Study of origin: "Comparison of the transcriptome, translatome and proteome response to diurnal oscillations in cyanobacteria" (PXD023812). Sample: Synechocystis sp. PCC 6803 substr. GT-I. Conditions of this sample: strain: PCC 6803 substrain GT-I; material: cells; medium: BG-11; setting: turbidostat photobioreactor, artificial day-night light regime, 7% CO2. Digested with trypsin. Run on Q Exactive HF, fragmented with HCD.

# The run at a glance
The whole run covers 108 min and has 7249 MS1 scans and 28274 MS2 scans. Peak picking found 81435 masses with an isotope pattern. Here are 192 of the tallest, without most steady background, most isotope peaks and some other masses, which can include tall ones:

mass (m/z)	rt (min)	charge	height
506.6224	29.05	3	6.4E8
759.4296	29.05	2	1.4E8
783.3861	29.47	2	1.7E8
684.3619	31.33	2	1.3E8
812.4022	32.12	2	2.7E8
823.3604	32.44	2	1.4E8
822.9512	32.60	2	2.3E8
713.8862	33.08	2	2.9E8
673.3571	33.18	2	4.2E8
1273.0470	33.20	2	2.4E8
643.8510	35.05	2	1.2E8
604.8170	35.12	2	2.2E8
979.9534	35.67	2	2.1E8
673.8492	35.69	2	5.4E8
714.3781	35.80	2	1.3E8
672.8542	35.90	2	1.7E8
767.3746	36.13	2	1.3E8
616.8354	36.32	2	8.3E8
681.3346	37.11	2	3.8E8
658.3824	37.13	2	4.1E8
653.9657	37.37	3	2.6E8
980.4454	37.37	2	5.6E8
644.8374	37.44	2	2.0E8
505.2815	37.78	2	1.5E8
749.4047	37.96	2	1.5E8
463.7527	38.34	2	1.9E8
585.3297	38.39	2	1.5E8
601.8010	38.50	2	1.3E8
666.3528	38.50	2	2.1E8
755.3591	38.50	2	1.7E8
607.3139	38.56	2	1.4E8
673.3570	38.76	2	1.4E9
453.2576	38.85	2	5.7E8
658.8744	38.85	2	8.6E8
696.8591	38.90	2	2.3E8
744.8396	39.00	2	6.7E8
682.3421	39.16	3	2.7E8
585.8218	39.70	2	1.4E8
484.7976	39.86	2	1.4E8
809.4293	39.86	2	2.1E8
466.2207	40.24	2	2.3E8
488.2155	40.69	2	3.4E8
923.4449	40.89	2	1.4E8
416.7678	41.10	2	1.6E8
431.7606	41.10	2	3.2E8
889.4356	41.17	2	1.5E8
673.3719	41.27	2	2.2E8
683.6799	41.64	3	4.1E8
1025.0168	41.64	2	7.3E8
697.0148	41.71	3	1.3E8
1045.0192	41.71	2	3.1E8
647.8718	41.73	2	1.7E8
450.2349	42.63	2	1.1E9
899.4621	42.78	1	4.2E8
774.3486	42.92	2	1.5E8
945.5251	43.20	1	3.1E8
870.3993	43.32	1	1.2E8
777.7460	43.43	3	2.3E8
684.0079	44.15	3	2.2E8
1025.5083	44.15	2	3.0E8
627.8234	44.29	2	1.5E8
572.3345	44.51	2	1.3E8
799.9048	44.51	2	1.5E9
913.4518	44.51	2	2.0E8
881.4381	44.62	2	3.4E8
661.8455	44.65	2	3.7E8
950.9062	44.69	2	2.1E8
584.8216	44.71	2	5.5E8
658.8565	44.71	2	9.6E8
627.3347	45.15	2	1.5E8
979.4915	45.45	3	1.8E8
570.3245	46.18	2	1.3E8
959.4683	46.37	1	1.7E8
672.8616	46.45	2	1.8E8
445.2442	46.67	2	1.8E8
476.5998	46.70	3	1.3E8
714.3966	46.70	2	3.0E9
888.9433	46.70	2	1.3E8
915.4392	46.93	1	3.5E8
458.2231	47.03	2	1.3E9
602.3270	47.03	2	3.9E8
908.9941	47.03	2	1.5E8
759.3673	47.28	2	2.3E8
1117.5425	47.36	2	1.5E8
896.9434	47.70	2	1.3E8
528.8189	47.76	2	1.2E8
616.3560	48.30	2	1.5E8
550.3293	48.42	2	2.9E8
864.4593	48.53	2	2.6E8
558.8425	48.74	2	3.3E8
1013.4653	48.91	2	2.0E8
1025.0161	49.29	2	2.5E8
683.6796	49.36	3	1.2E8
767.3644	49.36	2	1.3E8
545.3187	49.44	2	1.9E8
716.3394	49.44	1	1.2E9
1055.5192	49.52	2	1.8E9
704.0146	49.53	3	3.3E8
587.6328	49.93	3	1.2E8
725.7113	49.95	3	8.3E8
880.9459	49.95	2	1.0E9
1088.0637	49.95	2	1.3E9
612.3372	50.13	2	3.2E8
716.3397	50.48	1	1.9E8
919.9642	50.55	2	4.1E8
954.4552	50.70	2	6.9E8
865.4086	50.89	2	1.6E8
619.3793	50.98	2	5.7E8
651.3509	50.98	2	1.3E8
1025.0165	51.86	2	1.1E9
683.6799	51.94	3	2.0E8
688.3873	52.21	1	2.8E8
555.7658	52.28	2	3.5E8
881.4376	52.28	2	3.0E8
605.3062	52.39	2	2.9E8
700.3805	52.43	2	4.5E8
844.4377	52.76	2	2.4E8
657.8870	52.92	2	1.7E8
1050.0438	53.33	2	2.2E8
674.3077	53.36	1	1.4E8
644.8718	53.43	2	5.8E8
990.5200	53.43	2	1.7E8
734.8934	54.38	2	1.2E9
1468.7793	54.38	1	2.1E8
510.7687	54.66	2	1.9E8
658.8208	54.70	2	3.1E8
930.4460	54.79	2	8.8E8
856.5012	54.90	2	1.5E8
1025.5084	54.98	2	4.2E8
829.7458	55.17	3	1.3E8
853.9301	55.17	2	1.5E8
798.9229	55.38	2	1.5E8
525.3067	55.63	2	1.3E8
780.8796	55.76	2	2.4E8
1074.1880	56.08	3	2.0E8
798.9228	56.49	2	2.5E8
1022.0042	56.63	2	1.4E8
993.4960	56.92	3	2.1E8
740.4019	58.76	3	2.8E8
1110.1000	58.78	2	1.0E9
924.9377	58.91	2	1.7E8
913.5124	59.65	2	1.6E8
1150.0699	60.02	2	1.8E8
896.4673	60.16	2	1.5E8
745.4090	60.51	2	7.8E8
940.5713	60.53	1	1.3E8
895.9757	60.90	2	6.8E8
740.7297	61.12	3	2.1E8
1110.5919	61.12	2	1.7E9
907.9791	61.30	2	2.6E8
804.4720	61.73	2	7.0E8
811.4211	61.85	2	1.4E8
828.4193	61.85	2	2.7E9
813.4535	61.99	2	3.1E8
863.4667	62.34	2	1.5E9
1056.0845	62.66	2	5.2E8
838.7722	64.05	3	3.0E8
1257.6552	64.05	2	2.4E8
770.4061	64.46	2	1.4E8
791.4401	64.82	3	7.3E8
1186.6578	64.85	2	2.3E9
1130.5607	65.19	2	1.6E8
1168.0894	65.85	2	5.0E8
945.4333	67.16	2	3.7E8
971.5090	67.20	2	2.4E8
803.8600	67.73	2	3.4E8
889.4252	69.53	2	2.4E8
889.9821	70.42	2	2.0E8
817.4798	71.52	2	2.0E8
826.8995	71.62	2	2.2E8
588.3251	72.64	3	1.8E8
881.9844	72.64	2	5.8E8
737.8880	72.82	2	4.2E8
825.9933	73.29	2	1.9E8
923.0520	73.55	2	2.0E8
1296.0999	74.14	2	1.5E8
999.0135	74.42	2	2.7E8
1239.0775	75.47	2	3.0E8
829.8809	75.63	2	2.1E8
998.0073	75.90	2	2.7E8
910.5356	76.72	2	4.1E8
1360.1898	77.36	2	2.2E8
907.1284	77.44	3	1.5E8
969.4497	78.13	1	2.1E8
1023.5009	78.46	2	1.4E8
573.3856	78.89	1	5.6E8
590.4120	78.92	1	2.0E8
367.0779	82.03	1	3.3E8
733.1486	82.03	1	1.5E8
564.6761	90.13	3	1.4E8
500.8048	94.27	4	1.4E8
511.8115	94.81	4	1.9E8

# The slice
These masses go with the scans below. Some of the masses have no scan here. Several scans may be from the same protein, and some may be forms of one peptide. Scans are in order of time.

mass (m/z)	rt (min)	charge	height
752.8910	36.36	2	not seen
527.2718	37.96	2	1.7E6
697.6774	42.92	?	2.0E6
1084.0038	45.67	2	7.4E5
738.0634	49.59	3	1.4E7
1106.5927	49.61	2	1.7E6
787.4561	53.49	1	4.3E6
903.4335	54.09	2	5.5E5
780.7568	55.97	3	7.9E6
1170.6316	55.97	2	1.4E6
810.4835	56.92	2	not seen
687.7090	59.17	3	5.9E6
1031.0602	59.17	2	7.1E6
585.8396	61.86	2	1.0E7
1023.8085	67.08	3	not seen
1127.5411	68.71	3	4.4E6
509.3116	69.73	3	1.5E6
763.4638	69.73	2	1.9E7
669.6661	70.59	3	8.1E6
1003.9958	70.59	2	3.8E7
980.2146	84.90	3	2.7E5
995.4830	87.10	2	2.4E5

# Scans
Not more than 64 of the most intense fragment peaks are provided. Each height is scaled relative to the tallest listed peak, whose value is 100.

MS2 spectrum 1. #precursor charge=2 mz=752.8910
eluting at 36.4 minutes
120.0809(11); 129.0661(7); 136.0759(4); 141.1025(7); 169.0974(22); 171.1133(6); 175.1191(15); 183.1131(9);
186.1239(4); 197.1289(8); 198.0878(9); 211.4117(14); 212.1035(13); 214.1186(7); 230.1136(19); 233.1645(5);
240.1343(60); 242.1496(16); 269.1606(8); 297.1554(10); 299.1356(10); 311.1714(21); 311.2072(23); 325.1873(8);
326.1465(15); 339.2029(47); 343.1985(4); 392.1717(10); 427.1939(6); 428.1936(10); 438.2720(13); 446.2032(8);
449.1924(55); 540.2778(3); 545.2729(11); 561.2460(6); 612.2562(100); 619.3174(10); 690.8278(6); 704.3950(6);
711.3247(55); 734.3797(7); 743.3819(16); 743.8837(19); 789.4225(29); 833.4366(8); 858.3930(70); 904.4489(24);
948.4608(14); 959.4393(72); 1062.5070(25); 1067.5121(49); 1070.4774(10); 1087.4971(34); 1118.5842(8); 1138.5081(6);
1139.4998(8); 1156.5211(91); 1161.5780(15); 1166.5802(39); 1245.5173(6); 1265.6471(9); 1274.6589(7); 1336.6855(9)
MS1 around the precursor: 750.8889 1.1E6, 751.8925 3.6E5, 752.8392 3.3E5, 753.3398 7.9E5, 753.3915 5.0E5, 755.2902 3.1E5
Ion assignments: 175.1191: y1 +R; 619.3174: y6; 789.4225: y8 +GI; 904.4489: y9 +D; 1067.5121: y10 +Y; 1166.5802: y11 +V; 1265.6471: y12 +V; 1336.6855: y13 +A; 169.0974: b2 +PA; 240.1343: b3 +A; 339.2029: b4 +V; 438.2720: b5 +V; 141.1025: a2; 311.2072: a4; 743.8837: parent-H2O++; 212.1035: internal SAA-H2O; 230.1136: internal SAA; 242.1496: internal AAV; 343.1985: internal ISAA; 136.0759: Y immonium
Possible peptides: {"PAAVVYDGISAAQSR": "99%"}

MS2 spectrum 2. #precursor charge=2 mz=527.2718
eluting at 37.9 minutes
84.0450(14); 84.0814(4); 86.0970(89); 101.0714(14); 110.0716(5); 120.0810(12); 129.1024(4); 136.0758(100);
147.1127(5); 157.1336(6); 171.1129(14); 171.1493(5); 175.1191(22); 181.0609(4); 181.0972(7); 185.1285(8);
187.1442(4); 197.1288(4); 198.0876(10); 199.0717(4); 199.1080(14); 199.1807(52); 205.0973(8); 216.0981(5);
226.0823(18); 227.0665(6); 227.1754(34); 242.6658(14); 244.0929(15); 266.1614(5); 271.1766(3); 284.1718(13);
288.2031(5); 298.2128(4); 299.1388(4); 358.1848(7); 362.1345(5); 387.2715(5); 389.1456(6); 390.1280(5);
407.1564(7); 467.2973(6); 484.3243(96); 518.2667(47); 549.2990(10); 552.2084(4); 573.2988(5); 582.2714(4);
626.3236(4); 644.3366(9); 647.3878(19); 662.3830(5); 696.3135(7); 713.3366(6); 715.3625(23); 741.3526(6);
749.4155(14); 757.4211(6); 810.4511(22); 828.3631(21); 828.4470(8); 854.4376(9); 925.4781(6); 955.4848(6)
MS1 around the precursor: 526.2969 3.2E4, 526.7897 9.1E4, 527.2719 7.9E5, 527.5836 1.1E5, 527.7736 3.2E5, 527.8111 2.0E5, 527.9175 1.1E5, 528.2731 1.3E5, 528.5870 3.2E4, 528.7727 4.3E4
Ion assignments: 175.1191: y1 +R; 288.2031: y2 +L; 387.2715: y3 +V; 484.3243: y4 +P; 242.6658: y4++; 647.3878: y5 +Y; 810.4511: y6 +Y; 925.4781: y7 +D; 244.0929: b2 +QD; 407.1564: b3 +Y; 271.1766: y2-NH3; 467.2973: y4-NH3; 226.0823: b2-H2O; 227.0665: b2-NH3; 389.1456: b3-H2O; 390.1280: b3-NH3; 552.2084: b4-H2O; 101.0714: a1; 216.0981: a2; 518.2667: parent-H2O++; 197.1288: internal PV; 84.0450: Q-NH3 immonium; 86.0970: L/I immonium; 136.0758: Y immonium
Possible peptides: {"QDYYPVLR": "99%"}

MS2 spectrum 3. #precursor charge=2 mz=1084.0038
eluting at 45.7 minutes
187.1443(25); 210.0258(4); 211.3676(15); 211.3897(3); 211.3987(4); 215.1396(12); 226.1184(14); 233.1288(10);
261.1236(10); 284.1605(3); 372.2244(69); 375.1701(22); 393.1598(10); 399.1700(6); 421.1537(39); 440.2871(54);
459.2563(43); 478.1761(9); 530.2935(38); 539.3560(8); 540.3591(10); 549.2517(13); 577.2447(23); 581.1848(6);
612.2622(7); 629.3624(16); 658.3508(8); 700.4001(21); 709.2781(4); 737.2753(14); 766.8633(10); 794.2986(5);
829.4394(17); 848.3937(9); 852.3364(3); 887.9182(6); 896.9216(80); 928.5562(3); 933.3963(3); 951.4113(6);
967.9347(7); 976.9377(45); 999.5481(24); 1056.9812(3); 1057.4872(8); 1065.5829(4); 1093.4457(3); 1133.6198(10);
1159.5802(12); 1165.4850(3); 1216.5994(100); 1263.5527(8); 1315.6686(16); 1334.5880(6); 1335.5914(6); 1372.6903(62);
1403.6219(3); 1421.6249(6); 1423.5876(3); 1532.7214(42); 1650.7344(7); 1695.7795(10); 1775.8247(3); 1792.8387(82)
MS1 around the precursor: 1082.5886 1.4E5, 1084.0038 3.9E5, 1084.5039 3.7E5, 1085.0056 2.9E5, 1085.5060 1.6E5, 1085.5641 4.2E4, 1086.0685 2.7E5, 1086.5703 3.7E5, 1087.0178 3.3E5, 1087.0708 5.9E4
Ion assignments: 372.2244: y3 +PQK; 459.2563: y4 +S; 530.2935: y5 +A; 629.3624: y6 +V; 700.4001: y7 +A; 829.4394: y8 +E; 999.5481: y10 +GL; 1159.5802: y11 +C[Carbamidomethyl]; 1216.5994: y12 +G; 1315.6686: y13 +V; 1372.6903: y14 +G; 1532.7214: y15 +C[Carbamidomethyl]; 766.8633: y15++; 1695.7795: y16 +Y; 848.3937: y16++; 1792.8387: y17 +P; 896.9216: y17++; 976.9377: y18++ +C[Carbamidomethyl]; 215.1396: b2 +TL; 375.1701: b3 +C[Carbamidomethyl]; 852.3364: b7; 951.4113: b8 +V; 1775.8247: y17-NH3; 887.9182: y17-H2O++; 967.9347: y18-H2O++; 933.3963: b8-H2O; 187.1443: a2; 226.1184: internal PQ; 233.1288: internal PY-CO; 261.1236: internal PY; 421.1537: internal C[Carbamidomethyl]PY; 478.1761: internal PYC[Carbamidomethyl]G; 577.2447: internal PYC[Carbamidomethyl]GV; 581.1848: internal C[Carbamidomethyl]PYC[Carbamidomethyl]
Possible peptides: {"TLC[Carbamidomethyl]PYC[Carbamidomethyl]GVGC[Carbamidomethyl]GLEAVASPQK": "99%"}

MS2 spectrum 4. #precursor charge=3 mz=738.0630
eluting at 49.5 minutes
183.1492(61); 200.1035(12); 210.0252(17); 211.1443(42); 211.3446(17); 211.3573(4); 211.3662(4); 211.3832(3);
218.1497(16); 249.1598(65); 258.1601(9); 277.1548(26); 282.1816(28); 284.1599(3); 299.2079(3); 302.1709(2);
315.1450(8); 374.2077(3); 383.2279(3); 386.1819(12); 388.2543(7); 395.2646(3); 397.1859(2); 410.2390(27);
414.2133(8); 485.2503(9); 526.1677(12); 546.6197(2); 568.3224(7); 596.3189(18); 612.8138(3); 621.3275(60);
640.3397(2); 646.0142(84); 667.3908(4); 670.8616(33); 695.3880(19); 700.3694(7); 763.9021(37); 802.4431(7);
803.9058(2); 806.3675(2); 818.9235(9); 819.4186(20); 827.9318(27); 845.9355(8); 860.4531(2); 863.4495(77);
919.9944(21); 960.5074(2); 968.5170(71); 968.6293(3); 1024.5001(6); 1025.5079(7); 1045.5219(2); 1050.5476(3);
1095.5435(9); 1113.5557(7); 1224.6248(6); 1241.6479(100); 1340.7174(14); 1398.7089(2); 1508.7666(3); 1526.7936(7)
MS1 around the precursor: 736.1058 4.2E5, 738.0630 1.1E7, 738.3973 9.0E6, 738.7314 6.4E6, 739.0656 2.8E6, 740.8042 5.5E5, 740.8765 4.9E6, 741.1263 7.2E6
Ion assignments: 218.1497: y2 +AK; 388.2543: y4 +GI; 802.4431: y7 +REE; 1045.5219: y9 +QD; 1241.6479: y11 +PV; 621.3275: y11++; 1340.7174: y12 +V; 670.8616: y12++; 1526.7936: y13 +W; 763.9021: y13++; 827.9318: y14++ +Q; 863.4495: y15++ +A; 919.9944: y16++ +L; 968.5170: y17++ +P; 646.0142: y17+++; 700.3694: y18+++ +Y; 277.1548: b2 +IY; 374.2077: b3 +P; 1224.6248: y11-NH3; 612.8138: y11-NH3++; 818.9235: y14-H2O++; 819.4186: y14-NH3++; 249.1598: a2; 183.1492: internal PL-CO; 200.1035: internal AQ; 211.1443: internal PL; 282.1816: internal PLA; 315.1450: internal QW; 386.1819: internal AQW; 410.2390: internal PLAQ; 414.2133: internal QWV; 485.2503: internal AQWV; 596.3189: internal PLAQW; 695.3880: internal PLAQWV
Possible peptides: {"IYPLAQWVPVQDREEGIAK": "99%"}

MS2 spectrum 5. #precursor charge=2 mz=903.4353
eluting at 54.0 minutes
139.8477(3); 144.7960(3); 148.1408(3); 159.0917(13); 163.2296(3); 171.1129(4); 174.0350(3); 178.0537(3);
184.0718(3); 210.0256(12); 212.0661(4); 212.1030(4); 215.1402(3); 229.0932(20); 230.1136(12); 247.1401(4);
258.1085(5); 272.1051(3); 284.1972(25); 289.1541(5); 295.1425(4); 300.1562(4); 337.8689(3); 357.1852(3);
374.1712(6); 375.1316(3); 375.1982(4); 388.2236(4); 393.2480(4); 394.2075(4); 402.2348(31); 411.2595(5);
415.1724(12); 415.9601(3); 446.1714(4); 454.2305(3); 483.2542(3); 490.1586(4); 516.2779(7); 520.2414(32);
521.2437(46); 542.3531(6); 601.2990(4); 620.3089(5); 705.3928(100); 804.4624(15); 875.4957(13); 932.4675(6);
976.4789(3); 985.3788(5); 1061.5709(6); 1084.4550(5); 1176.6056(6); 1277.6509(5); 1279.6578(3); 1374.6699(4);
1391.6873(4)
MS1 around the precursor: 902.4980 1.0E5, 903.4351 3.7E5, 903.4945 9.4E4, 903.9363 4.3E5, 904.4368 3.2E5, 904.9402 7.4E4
Ion assignments: 393.2480: y3 +VFK; 705.3928: y7; 804.4624: y8 +V; 875.4957: y9 +A; 1061.5709: y10 +W; 1176.6056: y11 +D; 1277.6509: y12 +T; 1391.6873: y13 +N; 229.0932: b2 +NN; 415.1724: b3 +W; 1374.6699: y13-NH3; 212.0661: b2-NH3; 985.3788: b8-NH3; 1084.4550: b9-NH3; 171.1129: internal AV; 212.1030: internal PGG; 159.0917: W immonium
Possible peptides: {"NNWNTDWAVPGGTVFK": "99%"}

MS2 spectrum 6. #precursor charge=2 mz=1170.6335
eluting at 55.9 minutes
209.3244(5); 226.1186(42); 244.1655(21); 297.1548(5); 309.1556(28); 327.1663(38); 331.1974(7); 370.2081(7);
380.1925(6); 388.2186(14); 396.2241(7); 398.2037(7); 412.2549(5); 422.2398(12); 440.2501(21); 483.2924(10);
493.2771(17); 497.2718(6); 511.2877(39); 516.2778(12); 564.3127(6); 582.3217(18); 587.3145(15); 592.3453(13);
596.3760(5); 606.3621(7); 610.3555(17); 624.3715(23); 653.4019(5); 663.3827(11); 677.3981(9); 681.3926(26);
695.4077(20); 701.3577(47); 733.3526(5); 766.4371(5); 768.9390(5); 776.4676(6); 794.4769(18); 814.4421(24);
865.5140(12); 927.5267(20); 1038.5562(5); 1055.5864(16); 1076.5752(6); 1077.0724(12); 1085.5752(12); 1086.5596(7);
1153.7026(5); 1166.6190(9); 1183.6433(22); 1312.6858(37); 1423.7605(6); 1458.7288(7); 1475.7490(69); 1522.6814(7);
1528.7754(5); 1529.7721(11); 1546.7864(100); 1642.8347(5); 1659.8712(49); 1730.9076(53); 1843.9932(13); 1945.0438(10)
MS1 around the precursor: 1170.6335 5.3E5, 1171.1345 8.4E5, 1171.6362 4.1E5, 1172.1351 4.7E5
Ion assignments: 244.1655: y2 +PK; 331.1974: y3 +S; 388.2186: y4 +G; 516.2778: y5 +Q; 587.3145: y6 +A; 701.3577: y7 +N; 814.4421: y8 +I; 927.5267: y9 +L; 1055.5864: y10 +Q; 1183.6433: y11 +Q; 1312.6858: y12 +E; 1475.7490: y13 +Y; 1546.7864: y14 +A; 1659.8712: y15 +I; 1730.9076: y16 +A; 1843.9932: y17 +L; 1945.0438: y18 +T; 1085.5752: y20++ +PQ; 396.2241: b4; 497.2718: b5 +T; 610.3555: b6 +L; 681.3926: b7 +A; 794.4769: b8 +I; 865.5140: b9 +A; 370.2081: y4-H2O; 1038.5562: y10-NH3; 1166.6190: y11-NH3; 1458.7288: y13-NH3; 1528.7754: y14-H2O; 1529.7721: y14-NH3; 1642.8347: y15-NH3; 1076.5752: y20-H2O++; 1077.0724: y20-NH3++; 592.3453: b6-H2O; 663.3827: b7-H2O; 776.4676: b8-H2O; 653.4019: a7; 226.1186: internal PQ; 297.1548: internal APQ; 309.1556: internal PQT-H2O; 327.1663: internal PQT; 398.2037: internal APQT; 412.2549: internal LINA; 440.2501: internal PQTL; 483.2924: internal QQLI; 511.2877: internal PQTLA; 624.3715: internal PQTLAI
Possible peptides: {"VAPQTLAIAYEQQLINAQGSPK": "99%"}

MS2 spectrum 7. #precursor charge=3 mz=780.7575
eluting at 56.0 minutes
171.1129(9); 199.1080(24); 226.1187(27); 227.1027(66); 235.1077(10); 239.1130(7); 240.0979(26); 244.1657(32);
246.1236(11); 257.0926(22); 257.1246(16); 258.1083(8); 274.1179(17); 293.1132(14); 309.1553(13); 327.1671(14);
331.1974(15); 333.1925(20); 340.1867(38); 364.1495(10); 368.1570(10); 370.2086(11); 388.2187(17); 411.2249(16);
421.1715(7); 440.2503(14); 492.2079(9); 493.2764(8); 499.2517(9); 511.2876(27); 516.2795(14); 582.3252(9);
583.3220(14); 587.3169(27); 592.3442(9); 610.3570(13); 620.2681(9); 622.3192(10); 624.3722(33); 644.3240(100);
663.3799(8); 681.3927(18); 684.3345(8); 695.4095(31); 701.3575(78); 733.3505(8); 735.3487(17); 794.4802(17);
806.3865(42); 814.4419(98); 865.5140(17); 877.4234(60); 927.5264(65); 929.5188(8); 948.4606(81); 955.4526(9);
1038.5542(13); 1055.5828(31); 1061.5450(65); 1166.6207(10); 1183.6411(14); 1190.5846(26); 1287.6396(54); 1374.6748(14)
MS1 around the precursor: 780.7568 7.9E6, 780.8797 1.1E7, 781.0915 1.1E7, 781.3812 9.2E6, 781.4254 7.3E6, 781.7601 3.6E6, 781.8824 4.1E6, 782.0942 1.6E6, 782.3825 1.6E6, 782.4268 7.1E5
The same neutral mass as scan 6, at another charge and at about the same time. Shared peaks include scan 6's y4, y5, y6, y7, y8, y9, y10 and y11.
Ion assignments: 244.1657: y2 +PK; 331.1974: y3 +S; 388.2187: y4 +G; 516.2795: y5 +Q; 587.3169: y6 +A; 701.3575: y7 +N; 814.4419: y8 +I; 927.5264: y9 +L; 1055.5828: y10 +Q; 1183.6411: y11 +Q; 171.1129: b2 +VA; 610.3570: b6; 681.3927: b7 +A; 794.4802: b8 +I; 865.5140: b9 +A; 370.2086: y4-H2O; 499.2517: y5-NH3; 684.3345: y7-NH3; 1038.5542: y10-NH3; 1166.6207: y11-NH3; 583.3220: y11-H2O++; 592.3442: b6-H2O; 663.3799: b7-H2O; 257.1246: internal AQG; 309.1553: internal PQT-H2O; 327.1671: internal PQT; 364.1495: internal AYE; 421.1715: internal YEQ; 440.2503: internal PQTL; 492.2079: internal AYEQ; 511.2876: internal PQTLA; 624.3722: internal PQTLAI
Possible peptides: {"VAPQTLAIAYEQQLINAQGSPK": "99%"}
Another precursor seems to contribute: WSPELAAAC[Carbamidomethyl]ELWK/2 at m/z 780.88, with 274.1179: b2; 333.1925: y2; 735.3487: y5; 806.3865: y6; 877.4234: y7; 948.4606: y8; 1061.5450: y9; 1190.5846: y10; 1287.6396: y11; 1374.6748: y12

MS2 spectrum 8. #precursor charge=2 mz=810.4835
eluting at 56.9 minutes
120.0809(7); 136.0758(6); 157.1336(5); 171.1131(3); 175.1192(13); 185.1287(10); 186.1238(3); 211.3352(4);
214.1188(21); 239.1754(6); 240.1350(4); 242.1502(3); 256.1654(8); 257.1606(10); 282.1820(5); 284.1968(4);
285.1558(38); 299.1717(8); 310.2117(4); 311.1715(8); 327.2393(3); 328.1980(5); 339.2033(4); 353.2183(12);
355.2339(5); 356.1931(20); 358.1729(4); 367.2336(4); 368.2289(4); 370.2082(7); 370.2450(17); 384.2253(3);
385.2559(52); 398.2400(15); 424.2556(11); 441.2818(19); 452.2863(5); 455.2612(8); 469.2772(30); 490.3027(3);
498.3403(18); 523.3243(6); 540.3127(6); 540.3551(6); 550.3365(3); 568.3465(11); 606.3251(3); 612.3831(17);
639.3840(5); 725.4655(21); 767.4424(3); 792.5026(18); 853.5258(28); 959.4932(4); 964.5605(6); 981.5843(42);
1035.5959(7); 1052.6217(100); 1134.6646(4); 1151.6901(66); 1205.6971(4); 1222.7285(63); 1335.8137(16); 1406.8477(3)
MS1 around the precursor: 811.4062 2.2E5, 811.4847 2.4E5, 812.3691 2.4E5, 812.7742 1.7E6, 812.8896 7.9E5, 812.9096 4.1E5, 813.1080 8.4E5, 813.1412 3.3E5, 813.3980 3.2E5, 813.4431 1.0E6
Ion assignments: 175.1192: y1 +R; 385.2559: y3 +PI; 498.3403: y4 +L; 612.3831: y5 +N; 725.4655: y6 +L; 853.5258: y7 +Q; 981.5843: y8 +Q; 1052.6217: y9 +A; 1151.6901: y10 +V; 1222.7285: y11 +A; 1335.8137: y12 +L; 1406.8477: y13 +A; 214.1188: b3 +GGV; 285.1558: b4 +A; 398.2400: b5 +L; 469.2772: b6 +A; 568.3465: b7 +V; 639.3840: b8 +A; 767.4424: b9 +Q; 368.2289: y3-NH3; 964.5605: y8-NH3; 1035.5959: y9-NH3; 1134.6646: y10-NH3; 1205.6971: y11-NH3; 550.3365: b7-H2O; 186.1238: a3; 257.1606: a4; 370.2450: a5; 441.2818: a6; 157.1336: internal AL-CO; 171.1131: internal VA; 185.1287: internal AL; 242.1502: internal QL; 256.1654: internal ALA; 284.1968: internal VAL; 299.1717: internal VAQ; 355.2339: internal VALA; 356.1931: internal QLN; 370.2082: internal QQL
Possible peptides: {"GGVALAVAQQLNLPIR": "99%"}

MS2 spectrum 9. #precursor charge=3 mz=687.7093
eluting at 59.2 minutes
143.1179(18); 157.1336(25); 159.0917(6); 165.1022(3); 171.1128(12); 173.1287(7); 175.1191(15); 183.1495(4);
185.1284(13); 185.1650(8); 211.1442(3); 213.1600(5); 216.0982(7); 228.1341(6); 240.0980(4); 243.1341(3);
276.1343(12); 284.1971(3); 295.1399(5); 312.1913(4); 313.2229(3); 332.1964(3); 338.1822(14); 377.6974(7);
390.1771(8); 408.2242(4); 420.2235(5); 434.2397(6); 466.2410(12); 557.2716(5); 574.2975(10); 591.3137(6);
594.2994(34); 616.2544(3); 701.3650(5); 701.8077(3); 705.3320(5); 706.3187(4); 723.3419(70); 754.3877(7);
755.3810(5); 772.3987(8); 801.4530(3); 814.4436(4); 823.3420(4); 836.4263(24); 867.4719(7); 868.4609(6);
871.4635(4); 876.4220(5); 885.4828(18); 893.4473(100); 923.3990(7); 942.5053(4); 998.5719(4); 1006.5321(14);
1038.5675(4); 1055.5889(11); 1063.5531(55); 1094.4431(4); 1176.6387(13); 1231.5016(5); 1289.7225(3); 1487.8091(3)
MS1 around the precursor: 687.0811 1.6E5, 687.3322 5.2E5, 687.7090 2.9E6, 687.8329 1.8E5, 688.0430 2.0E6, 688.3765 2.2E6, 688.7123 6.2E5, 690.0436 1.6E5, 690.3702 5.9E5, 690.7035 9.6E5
Ion assignments: 175.1191: y1 +R; 338.1822: y2 +Y; 466.2410: y3 +Q; 594.2994: y4 +Q; 723.3419: y5 +E; 836.4263: y6 +I; 893.4473: y7 +G; 1006.5321: y8 +L; 1063.5531: y9 +G; 1176.6387: y10 +I; 1289.7225: y11 +L; 1487.8091: y13 +PT; 185.1284: b2 +AI; 332.1964: b3 +F; 574.2975: b5 +QN; 772.3987: b7 +PT; 885.4828: b8 +L; 998.5719: b9 +I; 1055.5889: b10 +G; 705.3320: y5-H2O; 706.3187: y5-NH3; 876.4220: y7-NH3; 557.2716: b5-NH3; 754.3877: b7-H2O; 867.4719: b8-H2O; 868.4609: b8-NH3; 1038.5675: b10-NH3; 157.1336: a2; 143.1179: internal IG-CO; 171.1128: internal IG; 228.1341: internal GLG; 243.1341: internal IE; 276.1343: internal FQ; 284.1971: internal LIG; 312.1913: internal PTL; 390.1771: internal FQN
Possible peptides: {"AIFQNPTLIGLGIEQQYR": "99%"}

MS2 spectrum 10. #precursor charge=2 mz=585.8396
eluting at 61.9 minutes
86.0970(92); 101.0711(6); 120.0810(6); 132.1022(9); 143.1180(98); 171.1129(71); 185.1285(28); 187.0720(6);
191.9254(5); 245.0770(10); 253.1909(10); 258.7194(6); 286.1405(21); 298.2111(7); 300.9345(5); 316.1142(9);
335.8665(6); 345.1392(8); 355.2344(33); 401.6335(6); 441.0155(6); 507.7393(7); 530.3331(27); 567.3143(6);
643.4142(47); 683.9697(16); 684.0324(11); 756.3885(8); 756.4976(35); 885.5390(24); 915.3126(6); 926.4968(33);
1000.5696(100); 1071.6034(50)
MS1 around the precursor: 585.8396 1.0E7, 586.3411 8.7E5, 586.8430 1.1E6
Ion assignments: 132.1022: y1 +L; 530.3331: y4 +REL; 643.4142: y5 +L; 756.4976: y6 +L; 885.5390: y7 +E; 1000.5696: y8 +D; 1071.6034: y9 +A; 171.1129: b2 +VA; 286.1405: b3 +D; 926.4968: b8; 143.1180: a2; 187.0720: internal AD; 245.0770: internal DE; 316.1142: internal ADE; 86.0970: L/I immonium
Possible peptides: {"VADELLRELL": "99%"}

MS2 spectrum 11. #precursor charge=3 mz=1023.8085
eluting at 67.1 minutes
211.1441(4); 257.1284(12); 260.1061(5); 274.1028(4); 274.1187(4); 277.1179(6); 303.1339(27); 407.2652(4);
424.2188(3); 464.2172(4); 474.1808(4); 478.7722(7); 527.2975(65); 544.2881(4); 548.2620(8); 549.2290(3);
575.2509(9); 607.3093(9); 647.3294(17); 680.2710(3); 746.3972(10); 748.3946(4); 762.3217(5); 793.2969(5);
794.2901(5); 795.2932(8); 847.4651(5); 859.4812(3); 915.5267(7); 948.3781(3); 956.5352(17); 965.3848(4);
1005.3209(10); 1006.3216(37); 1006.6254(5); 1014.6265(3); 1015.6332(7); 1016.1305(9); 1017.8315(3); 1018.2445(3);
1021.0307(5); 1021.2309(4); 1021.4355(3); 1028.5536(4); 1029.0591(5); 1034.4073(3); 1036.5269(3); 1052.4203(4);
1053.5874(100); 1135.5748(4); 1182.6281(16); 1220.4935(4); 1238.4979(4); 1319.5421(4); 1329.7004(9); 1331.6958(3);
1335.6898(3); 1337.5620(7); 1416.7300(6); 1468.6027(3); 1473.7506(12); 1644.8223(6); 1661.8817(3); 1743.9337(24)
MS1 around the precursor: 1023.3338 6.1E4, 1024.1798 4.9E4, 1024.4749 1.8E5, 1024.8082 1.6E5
Ion assignments: 548.2620: y4; 647.3294: y5 +V; 746.3972: y6 +V; 859.4812: y7 +L; 956.5352: y8 +P; 478.7722: y8++; 1053.5874: y9 +P; 527.2975: y9++; 1182.6281: y10 +E; 1329.7004: y11 +F; 1416.7300: y12 +S; 1473.7506: y13 +G; 274.1028: b3 +SGE; 474.1808: b5 +EA; 793.2969: b8 +N[Deamidated]GF; 965.3848: b10 +TA; 1052.4203: b11 +S; 1238.4979: b12 +W; 1337.5620: b13 +V; 1468.6027: b14 +M; 1034.4073: b11-H2O; 1220.4935: b12-H2O; 1319.5421: b13-H2O; 211.1441: internal PL; 260.1061: internal MQ; 274.1187: internal SW; 277.1179: internal FE; 407.2652: internal PPLV
Possible peptides: {"SGEEAN[Deamidated]GFTASWVMQGSFEPPLVVNC[Carbamidomethyl]VR": "95%"}

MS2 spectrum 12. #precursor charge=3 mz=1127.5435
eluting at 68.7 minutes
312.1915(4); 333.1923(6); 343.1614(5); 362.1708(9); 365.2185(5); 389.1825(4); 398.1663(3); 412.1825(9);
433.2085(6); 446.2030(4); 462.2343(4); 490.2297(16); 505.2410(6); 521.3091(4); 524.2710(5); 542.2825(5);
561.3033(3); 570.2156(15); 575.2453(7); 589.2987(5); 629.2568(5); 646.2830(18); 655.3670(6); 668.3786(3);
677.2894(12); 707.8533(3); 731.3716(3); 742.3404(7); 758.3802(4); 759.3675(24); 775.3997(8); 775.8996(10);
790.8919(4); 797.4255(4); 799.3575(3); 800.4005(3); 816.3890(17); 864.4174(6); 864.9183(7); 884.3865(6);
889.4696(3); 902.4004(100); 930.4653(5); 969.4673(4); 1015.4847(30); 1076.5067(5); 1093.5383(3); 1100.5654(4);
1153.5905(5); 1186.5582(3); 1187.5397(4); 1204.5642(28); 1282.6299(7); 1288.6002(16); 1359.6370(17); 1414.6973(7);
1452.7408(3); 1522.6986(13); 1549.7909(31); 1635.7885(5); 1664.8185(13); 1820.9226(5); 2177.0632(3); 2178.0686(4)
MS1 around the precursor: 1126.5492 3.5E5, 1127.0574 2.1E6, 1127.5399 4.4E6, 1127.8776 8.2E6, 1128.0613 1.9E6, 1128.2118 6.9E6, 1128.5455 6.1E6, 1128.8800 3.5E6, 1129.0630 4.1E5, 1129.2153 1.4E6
Ion assignments: 333.1923: y2 +WK; 505.2410: y4 +GD; 677.2894: y6 +GD; 902.4004: y8 +PQ; 1015.4847: y9 +L; 1288.6002: y11 +C[Carbamidomethyl]I; 1359.6370: y12 +A; 1522.6986: y13 +Y; 1635.7885: y14 +L; 2177.0632: y19; 412.1825: b4; 575.2453: b5 +Y; 646.2830: b6 +A; 759.3675: b7 +L; 816.3890: b8 +G; 1076.5067: b10 +PY; 1204.5642: b11 +Q; 1414.6973: b13 +PI; 884.3865: y8-H2O; 629.2568: b6-NH3; 742.3404: b7-NH3; 799.3575: b8-NH3; 1186.5582: b11-H2O; 1187.5397: b11-NH3; 731.3716: a7; 312.1915: internal PIT; 389.1825: internal PYQ; 398.1663: internal PQGD; 446.2030: internal GPYQ; 542.2825: internal PITTE; 570.2156: internal PQGDGD; 655.3670: internal PITTEL; 2178.0686: y19 iso1
Possible peptides: {"NPAEYALGPYQPITTELYAC[Carbamidomethyl]ILPQGDGDWK": "99%"}

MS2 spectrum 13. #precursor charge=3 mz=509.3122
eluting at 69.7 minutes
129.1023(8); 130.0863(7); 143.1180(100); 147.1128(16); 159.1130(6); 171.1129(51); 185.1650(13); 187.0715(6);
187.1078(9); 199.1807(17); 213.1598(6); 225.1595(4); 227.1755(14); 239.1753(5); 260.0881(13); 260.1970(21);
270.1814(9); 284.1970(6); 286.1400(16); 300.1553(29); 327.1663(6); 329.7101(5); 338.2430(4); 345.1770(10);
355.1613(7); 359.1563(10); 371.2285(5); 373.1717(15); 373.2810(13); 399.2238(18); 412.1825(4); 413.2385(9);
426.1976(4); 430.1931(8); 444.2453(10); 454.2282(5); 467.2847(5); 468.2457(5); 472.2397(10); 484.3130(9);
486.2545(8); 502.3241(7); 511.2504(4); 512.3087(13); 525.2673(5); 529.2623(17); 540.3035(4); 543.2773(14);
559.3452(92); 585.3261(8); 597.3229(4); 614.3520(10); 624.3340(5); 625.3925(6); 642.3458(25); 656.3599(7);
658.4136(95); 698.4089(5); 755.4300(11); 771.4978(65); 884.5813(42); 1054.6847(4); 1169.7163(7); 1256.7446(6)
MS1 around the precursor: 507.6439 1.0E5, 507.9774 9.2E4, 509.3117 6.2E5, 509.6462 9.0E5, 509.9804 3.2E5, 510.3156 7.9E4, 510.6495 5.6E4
Ion assignments: 147.1128: y1 +K; 260.1970: y2 +L; 373.2810: y3 +L; 502.3241: y4 +E; 559.3452: y5 +G; 658.4136: y6 +V; 329.7101: y6++; 771.4978: y7 +L; 884.5813: y8 +L; 1054.6847: y10 +GI; 1169.7163: y11 +D; 1256.7446: y12 +S; 171.1129: b2 +AV; 270.1814: b3 +V; 472.2397: b5 +SD; 529.2623: b6 +G; 642.3458: b7 +I; 755.4300: b8 +L; 129.1023: y1-H2O; 130.0863: y1-NH3; 484.3130: y4-H2O; 454.2282: b5-H2O; 511.2504: b6-H2O; 624.3340: b7-H2O; 143.1180: a2; 444.2453: a5; 614.3520: a7; 159.1130: internal VS-CO; 185.1650: internal LV-CO; 187.0715: internal GE; 187.1078: internal VS; 199.1807: internal IL-CO; 213.1598: internal LV; 227.1755: internal IL; 260.0881: internal SDG; 284.1970: internal GIL; 286.1400: internal DGI; 300.1553: internal GEL; 359.1563: internal VSDG; 373.1717: internal SDGI; 399.2238: internal DGIL; 413.2385: internal GELL
Possible peptides: {"AVVSDGILLVGELLK": "99%"}

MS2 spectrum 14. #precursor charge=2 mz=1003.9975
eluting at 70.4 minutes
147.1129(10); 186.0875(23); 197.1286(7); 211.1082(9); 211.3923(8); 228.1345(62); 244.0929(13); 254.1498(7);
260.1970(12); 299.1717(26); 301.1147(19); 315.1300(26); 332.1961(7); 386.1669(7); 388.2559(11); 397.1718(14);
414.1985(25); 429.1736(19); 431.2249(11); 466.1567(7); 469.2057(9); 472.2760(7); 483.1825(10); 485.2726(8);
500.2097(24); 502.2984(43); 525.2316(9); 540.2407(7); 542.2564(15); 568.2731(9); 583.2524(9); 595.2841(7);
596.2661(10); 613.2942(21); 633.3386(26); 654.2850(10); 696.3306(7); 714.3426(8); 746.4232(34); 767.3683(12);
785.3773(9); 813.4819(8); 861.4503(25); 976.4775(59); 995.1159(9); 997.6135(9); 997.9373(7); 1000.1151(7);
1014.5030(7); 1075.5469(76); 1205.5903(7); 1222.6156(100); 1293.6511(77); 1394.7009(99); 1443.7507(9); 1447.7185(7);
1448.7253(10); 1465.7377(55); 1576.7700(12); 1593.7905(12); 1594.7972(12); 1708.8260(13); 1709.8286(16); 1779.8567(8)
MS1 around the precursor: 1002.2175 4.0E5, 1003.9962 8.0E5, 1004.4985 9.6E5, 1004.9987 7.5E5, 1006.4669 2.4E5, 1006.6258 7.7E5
Ion assignments: 147.1129: y1 +K; 260.1970: y2 +I; 388.2559: y3 +Q; 502.2984: y4 +N; 633.3386: y5 +M; 746.4232: y6 +L; 861.4503: y7 +D; 976.4775: y8 +D; 1075.5469: y9 +V; 1222.6156: y10 +F; 1293.6511: y11 +A; 1394.7009: y12 +T; 1465.7377: y13 +A; 1593.7905: y14 +Q; 1708.8260: y15 +D; 1779.8567: y16 +A; 228.1345: b2 +IN; 299.1717: b3 +A; 414.1985: b4 +D; 542.2564: b5 +Q; 613.2942: b6 +A; 714.3426: b7 +T; 785.3773: b8 +A; 485.2726: y4-NH3; 1205.5903: y10-NH3; 1447.7185: y13-H2O; 1576.7700: y14-NH3; 211.1082: b2-NH3; 397.1718: b4-NH3; 525.2316: b5-NH3; 595.2841: b6-H2O; 596.2661: b6-NH3; 696.3306: b7-H2O; 767.3683: b8-H2O; 186.0875: internal NA; 244.0929: internal DQ; 301.1147: internal NAD; 315.1300: internal ADQ; 386.1669: internal ADQA; 429.1736: internal NADQ; 1448.7253: y13-H2O iso1; 1594.7972: y14 iso1; 1709.8286: y15 iso1
Possible peptides: {"INADQATAFVDDLMNQIK": "99%"}

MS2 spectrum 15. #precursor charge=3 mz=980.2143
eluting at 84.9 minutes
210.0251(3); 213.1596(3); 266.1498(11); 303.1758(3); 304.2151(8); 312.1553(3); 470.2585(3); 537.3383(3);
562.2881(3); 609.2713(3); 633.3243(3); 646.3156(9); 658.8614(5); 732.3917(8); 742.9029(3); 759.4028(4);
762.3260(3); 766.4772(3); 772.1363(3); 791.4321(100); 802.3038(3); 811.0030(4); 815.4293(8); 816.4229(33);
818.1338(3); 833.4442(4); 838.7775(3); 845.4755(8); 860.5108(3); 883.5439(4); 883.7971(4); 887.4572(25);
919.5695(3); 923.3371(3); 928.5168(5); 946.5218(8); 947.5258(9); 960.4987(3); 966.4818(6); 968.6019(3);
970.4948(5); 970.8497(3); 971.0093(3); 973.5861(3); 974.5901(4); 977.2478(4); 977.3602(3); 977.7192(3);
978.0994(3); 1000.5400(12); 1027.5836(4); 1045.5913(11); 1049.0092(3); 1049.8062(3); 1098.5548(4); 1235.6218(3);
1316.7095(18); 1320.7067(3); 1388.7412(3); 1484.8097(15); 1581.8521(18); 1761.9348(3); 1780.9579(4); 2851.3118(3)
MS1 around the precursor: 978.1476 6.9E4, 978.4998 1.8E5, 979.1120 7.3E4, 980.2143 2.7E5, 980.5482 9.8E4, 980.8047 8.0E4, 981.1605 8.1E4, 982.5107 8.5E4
Ion assignments: 860.5108: y8; 973.5861: y9 +L; 1316.7095: y12 +PMD; 658.8614: y12++; 1484.8097: y14 +PA; 742.9029: y14++; 1581.8521: y15 +P; 791.4321: y15++; 833.4442: b8; 946.5218: b9 +L; 1045.5913: b10 +V; 1761.9348: y17-H2O; 537.3383: b6-H2O; 815.4293: b8-H2O; 928.5168: b9-H2O; 1027.5836: b10-H2O; 213.1596: internal VI; 266.1498: internal PPA; 609.2713: internal PPAPMD; 947.5258: b9 iso1; 974.5901: y9 iso1
Possible peptides: {"TVIGLADYLVLPTPPAPMDLTALIDTVK isolated at M+1": "90%"}

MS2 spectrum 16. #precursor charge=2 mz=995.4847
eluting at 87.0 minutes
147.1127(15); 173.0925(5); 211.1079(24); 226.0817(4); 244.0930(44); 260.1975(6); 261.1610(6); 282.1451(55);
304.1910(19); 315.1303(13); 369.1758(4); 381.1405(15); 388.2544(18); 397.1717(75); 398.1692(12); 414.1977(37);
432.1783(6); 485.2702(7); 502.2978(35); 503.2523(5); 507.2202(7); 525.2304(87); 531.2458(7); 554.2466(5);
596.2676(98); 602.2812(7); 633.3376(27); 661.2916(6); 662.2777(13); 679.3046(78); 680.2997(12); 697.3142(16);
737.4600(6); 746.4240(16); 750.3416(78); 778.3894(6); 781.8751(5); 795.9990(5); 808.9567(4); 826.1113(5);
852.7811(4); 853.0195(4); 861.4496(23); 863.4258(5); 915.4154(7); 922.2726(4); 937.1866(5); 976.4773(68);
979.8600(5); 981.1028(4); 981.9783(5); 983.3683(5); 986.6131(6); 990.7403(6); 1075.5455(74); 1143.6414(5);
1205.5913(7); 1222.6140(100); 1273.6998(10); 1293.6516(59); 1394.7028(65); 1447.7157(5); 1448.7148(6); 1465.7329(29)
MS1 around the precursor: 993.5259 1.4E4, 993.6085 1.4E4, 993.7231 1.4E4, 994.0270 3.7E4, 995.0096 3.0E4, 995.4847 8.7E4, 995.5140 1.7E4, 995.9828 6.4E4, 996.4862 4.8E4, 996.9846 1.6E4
Compared with scan 14, this peptide measures about 17.03 Da lighter. Shared peaks include that scan's y6, y7, y8, y9, y10, y11, y12 and y13. Moved by the same mass: that scan's b2 to 211.1079, b3 to 282.1451, b4 to 397.1717, b5 to 525.2304, b6 to 596.2676.
Ion assignments: 147.1127: y1 +K; 260.1975: y2 +I; 388.2544: y3 +Q; 502.2978: y4 +N; 633.3376: y5 +M; 746.4240: y6 +L; 861.4496: y7 +D; 976.4773: y8 +D; 1075.5455: y9 +V; 1222.6140: y10 +F; 1293.6516: y11 +A; 1394.7028: y12 +T; 1465.7329: y13 +A; 211.1079: b2 +IN[Ammonia-loss]; 282.1451: b3 +A; 397.1717: b4 +D; 525.2304: b5 +Q; 596.2676: b6 +A; 697.3142: b7 +T; 915.4154: b9 +AF; 485.2702: y4-NH3; 1205.5913: y10-NH3; 1447.7157: y13-H2O; 1448.7148: y13-NH3; 507.2202: b5-H2O; 679.3046: b7-H2O; 750.3416: b8-H2O; 369.1758: a4; 173.0925: internal AT; 244.0930: internal DQ; 315.1303: internal ADQ
Possible peptides: {"IN[Ammonia-loss]ADQATAFVDDLMNQIK": "70%", "something unlisted": "30%"}

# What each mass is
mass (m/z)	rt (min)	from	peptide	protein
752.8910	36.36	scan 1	PAAVVYDGISAAQSR	ftsY
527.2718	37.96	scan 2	QDYYPVLR	Slr2070 protein (P73370)
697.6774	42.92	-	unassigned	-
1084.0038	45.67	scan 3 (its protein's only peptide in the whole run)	TLC[Carbamidomethyl]PYC[Carbamidomethyl]GVGC[Carbamidomethyl]GLEAVASPQK	narB (rests on one peptide)
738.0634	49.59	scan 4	IYPLAQWVPVQDREEGIAK	Sll0064 protein (Q55146)
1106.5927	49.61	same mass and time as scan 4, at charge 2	IYPLAQWVPVQDREEGIAK	Sll0064 protein (Q55146)
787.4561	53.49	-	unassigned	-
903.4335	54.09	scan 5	NNWNTDWAVPGGTVFK	Sll0756 protein (Q55623)
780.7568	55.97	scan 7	VAPQTLAIAYEQQLINAQGSPK	Slr2070 protein (P73370)
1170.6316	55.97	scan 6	VAPQTLAIAYEQQLINAQGSPK	Slr2070 protein (P73370)
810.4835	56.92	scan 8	GGVALAVAQQLNLPIR	ftsY
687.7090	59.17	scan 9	AIFQNPTLIGLGIEQQYR	Slr2070 protein (P73370)
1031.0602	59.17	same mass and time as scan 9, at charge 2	AIFQNPTLIGLGIEQQYR	Slr2070 protein (P73370)
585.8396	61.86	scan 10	VADELLRELL	Slr0110 protein (Q55886)
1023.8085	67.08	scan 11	SGEEAN[Deamidated]GFTASWVMQGSFEPPLVVNC[Carbamidomethyl]VR	Slr0001 protein (Q55660)
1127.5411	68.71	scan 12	NPAEYALGPYQPITTELYAC[Carbamidomethyl]ILPQGDGDWK	Sll0064 protein (Q55146)
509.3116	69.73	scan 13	AVVSDGILLVGELLK	Sll0064 protein (Q55146)
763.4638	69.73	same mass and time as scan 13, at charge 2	AVVSDGILLVGELLK	Sll0064 protein (Q55146)
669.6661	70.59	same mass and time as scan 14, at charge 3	INADQATAFVDDLMNQIK	Slr0058 protein (Q55149)
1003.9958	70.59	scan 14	INADQATAFVDDLMNQIK	Slr0058 protein (Q55149)
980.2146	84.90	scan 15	TVIGLADYLVLPTPPAPMDLTALIDTVK isolated at M+1	Slr0110 protein (Q55886)
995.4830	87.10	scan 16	IN[Ammonia-loss]ADQATAFVDDLMNQIK (uncertain)	Slr0058 protein (Q55149), if the peptide is right

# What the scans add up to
- Scans 1 and 8: 2 peptides of Signal recognition particle receptor FtsY (ftsY, P73930). These scans cover residues 369-383 and 463-478 of its 504 residues.
- Scans 2, 6, 7 and 9: 3 peptides of Slr2070 protein (slr2070, P73370). These scans cover residues 38-59, 197-214 and 275-282 of its 284 residues.
- Scans 4, 12 and 13: 3 peptides of Sll0064 protein (sll0064, Q55146). These scans cover residues 169-187, 195-209 and 213-242 of its 275 residues.
- Scans 10 and 15: 2 peptides of Slr0110 protein (slr0110, Q55886). These scans cover residues 97-124 and 202-211 of its 211 residues.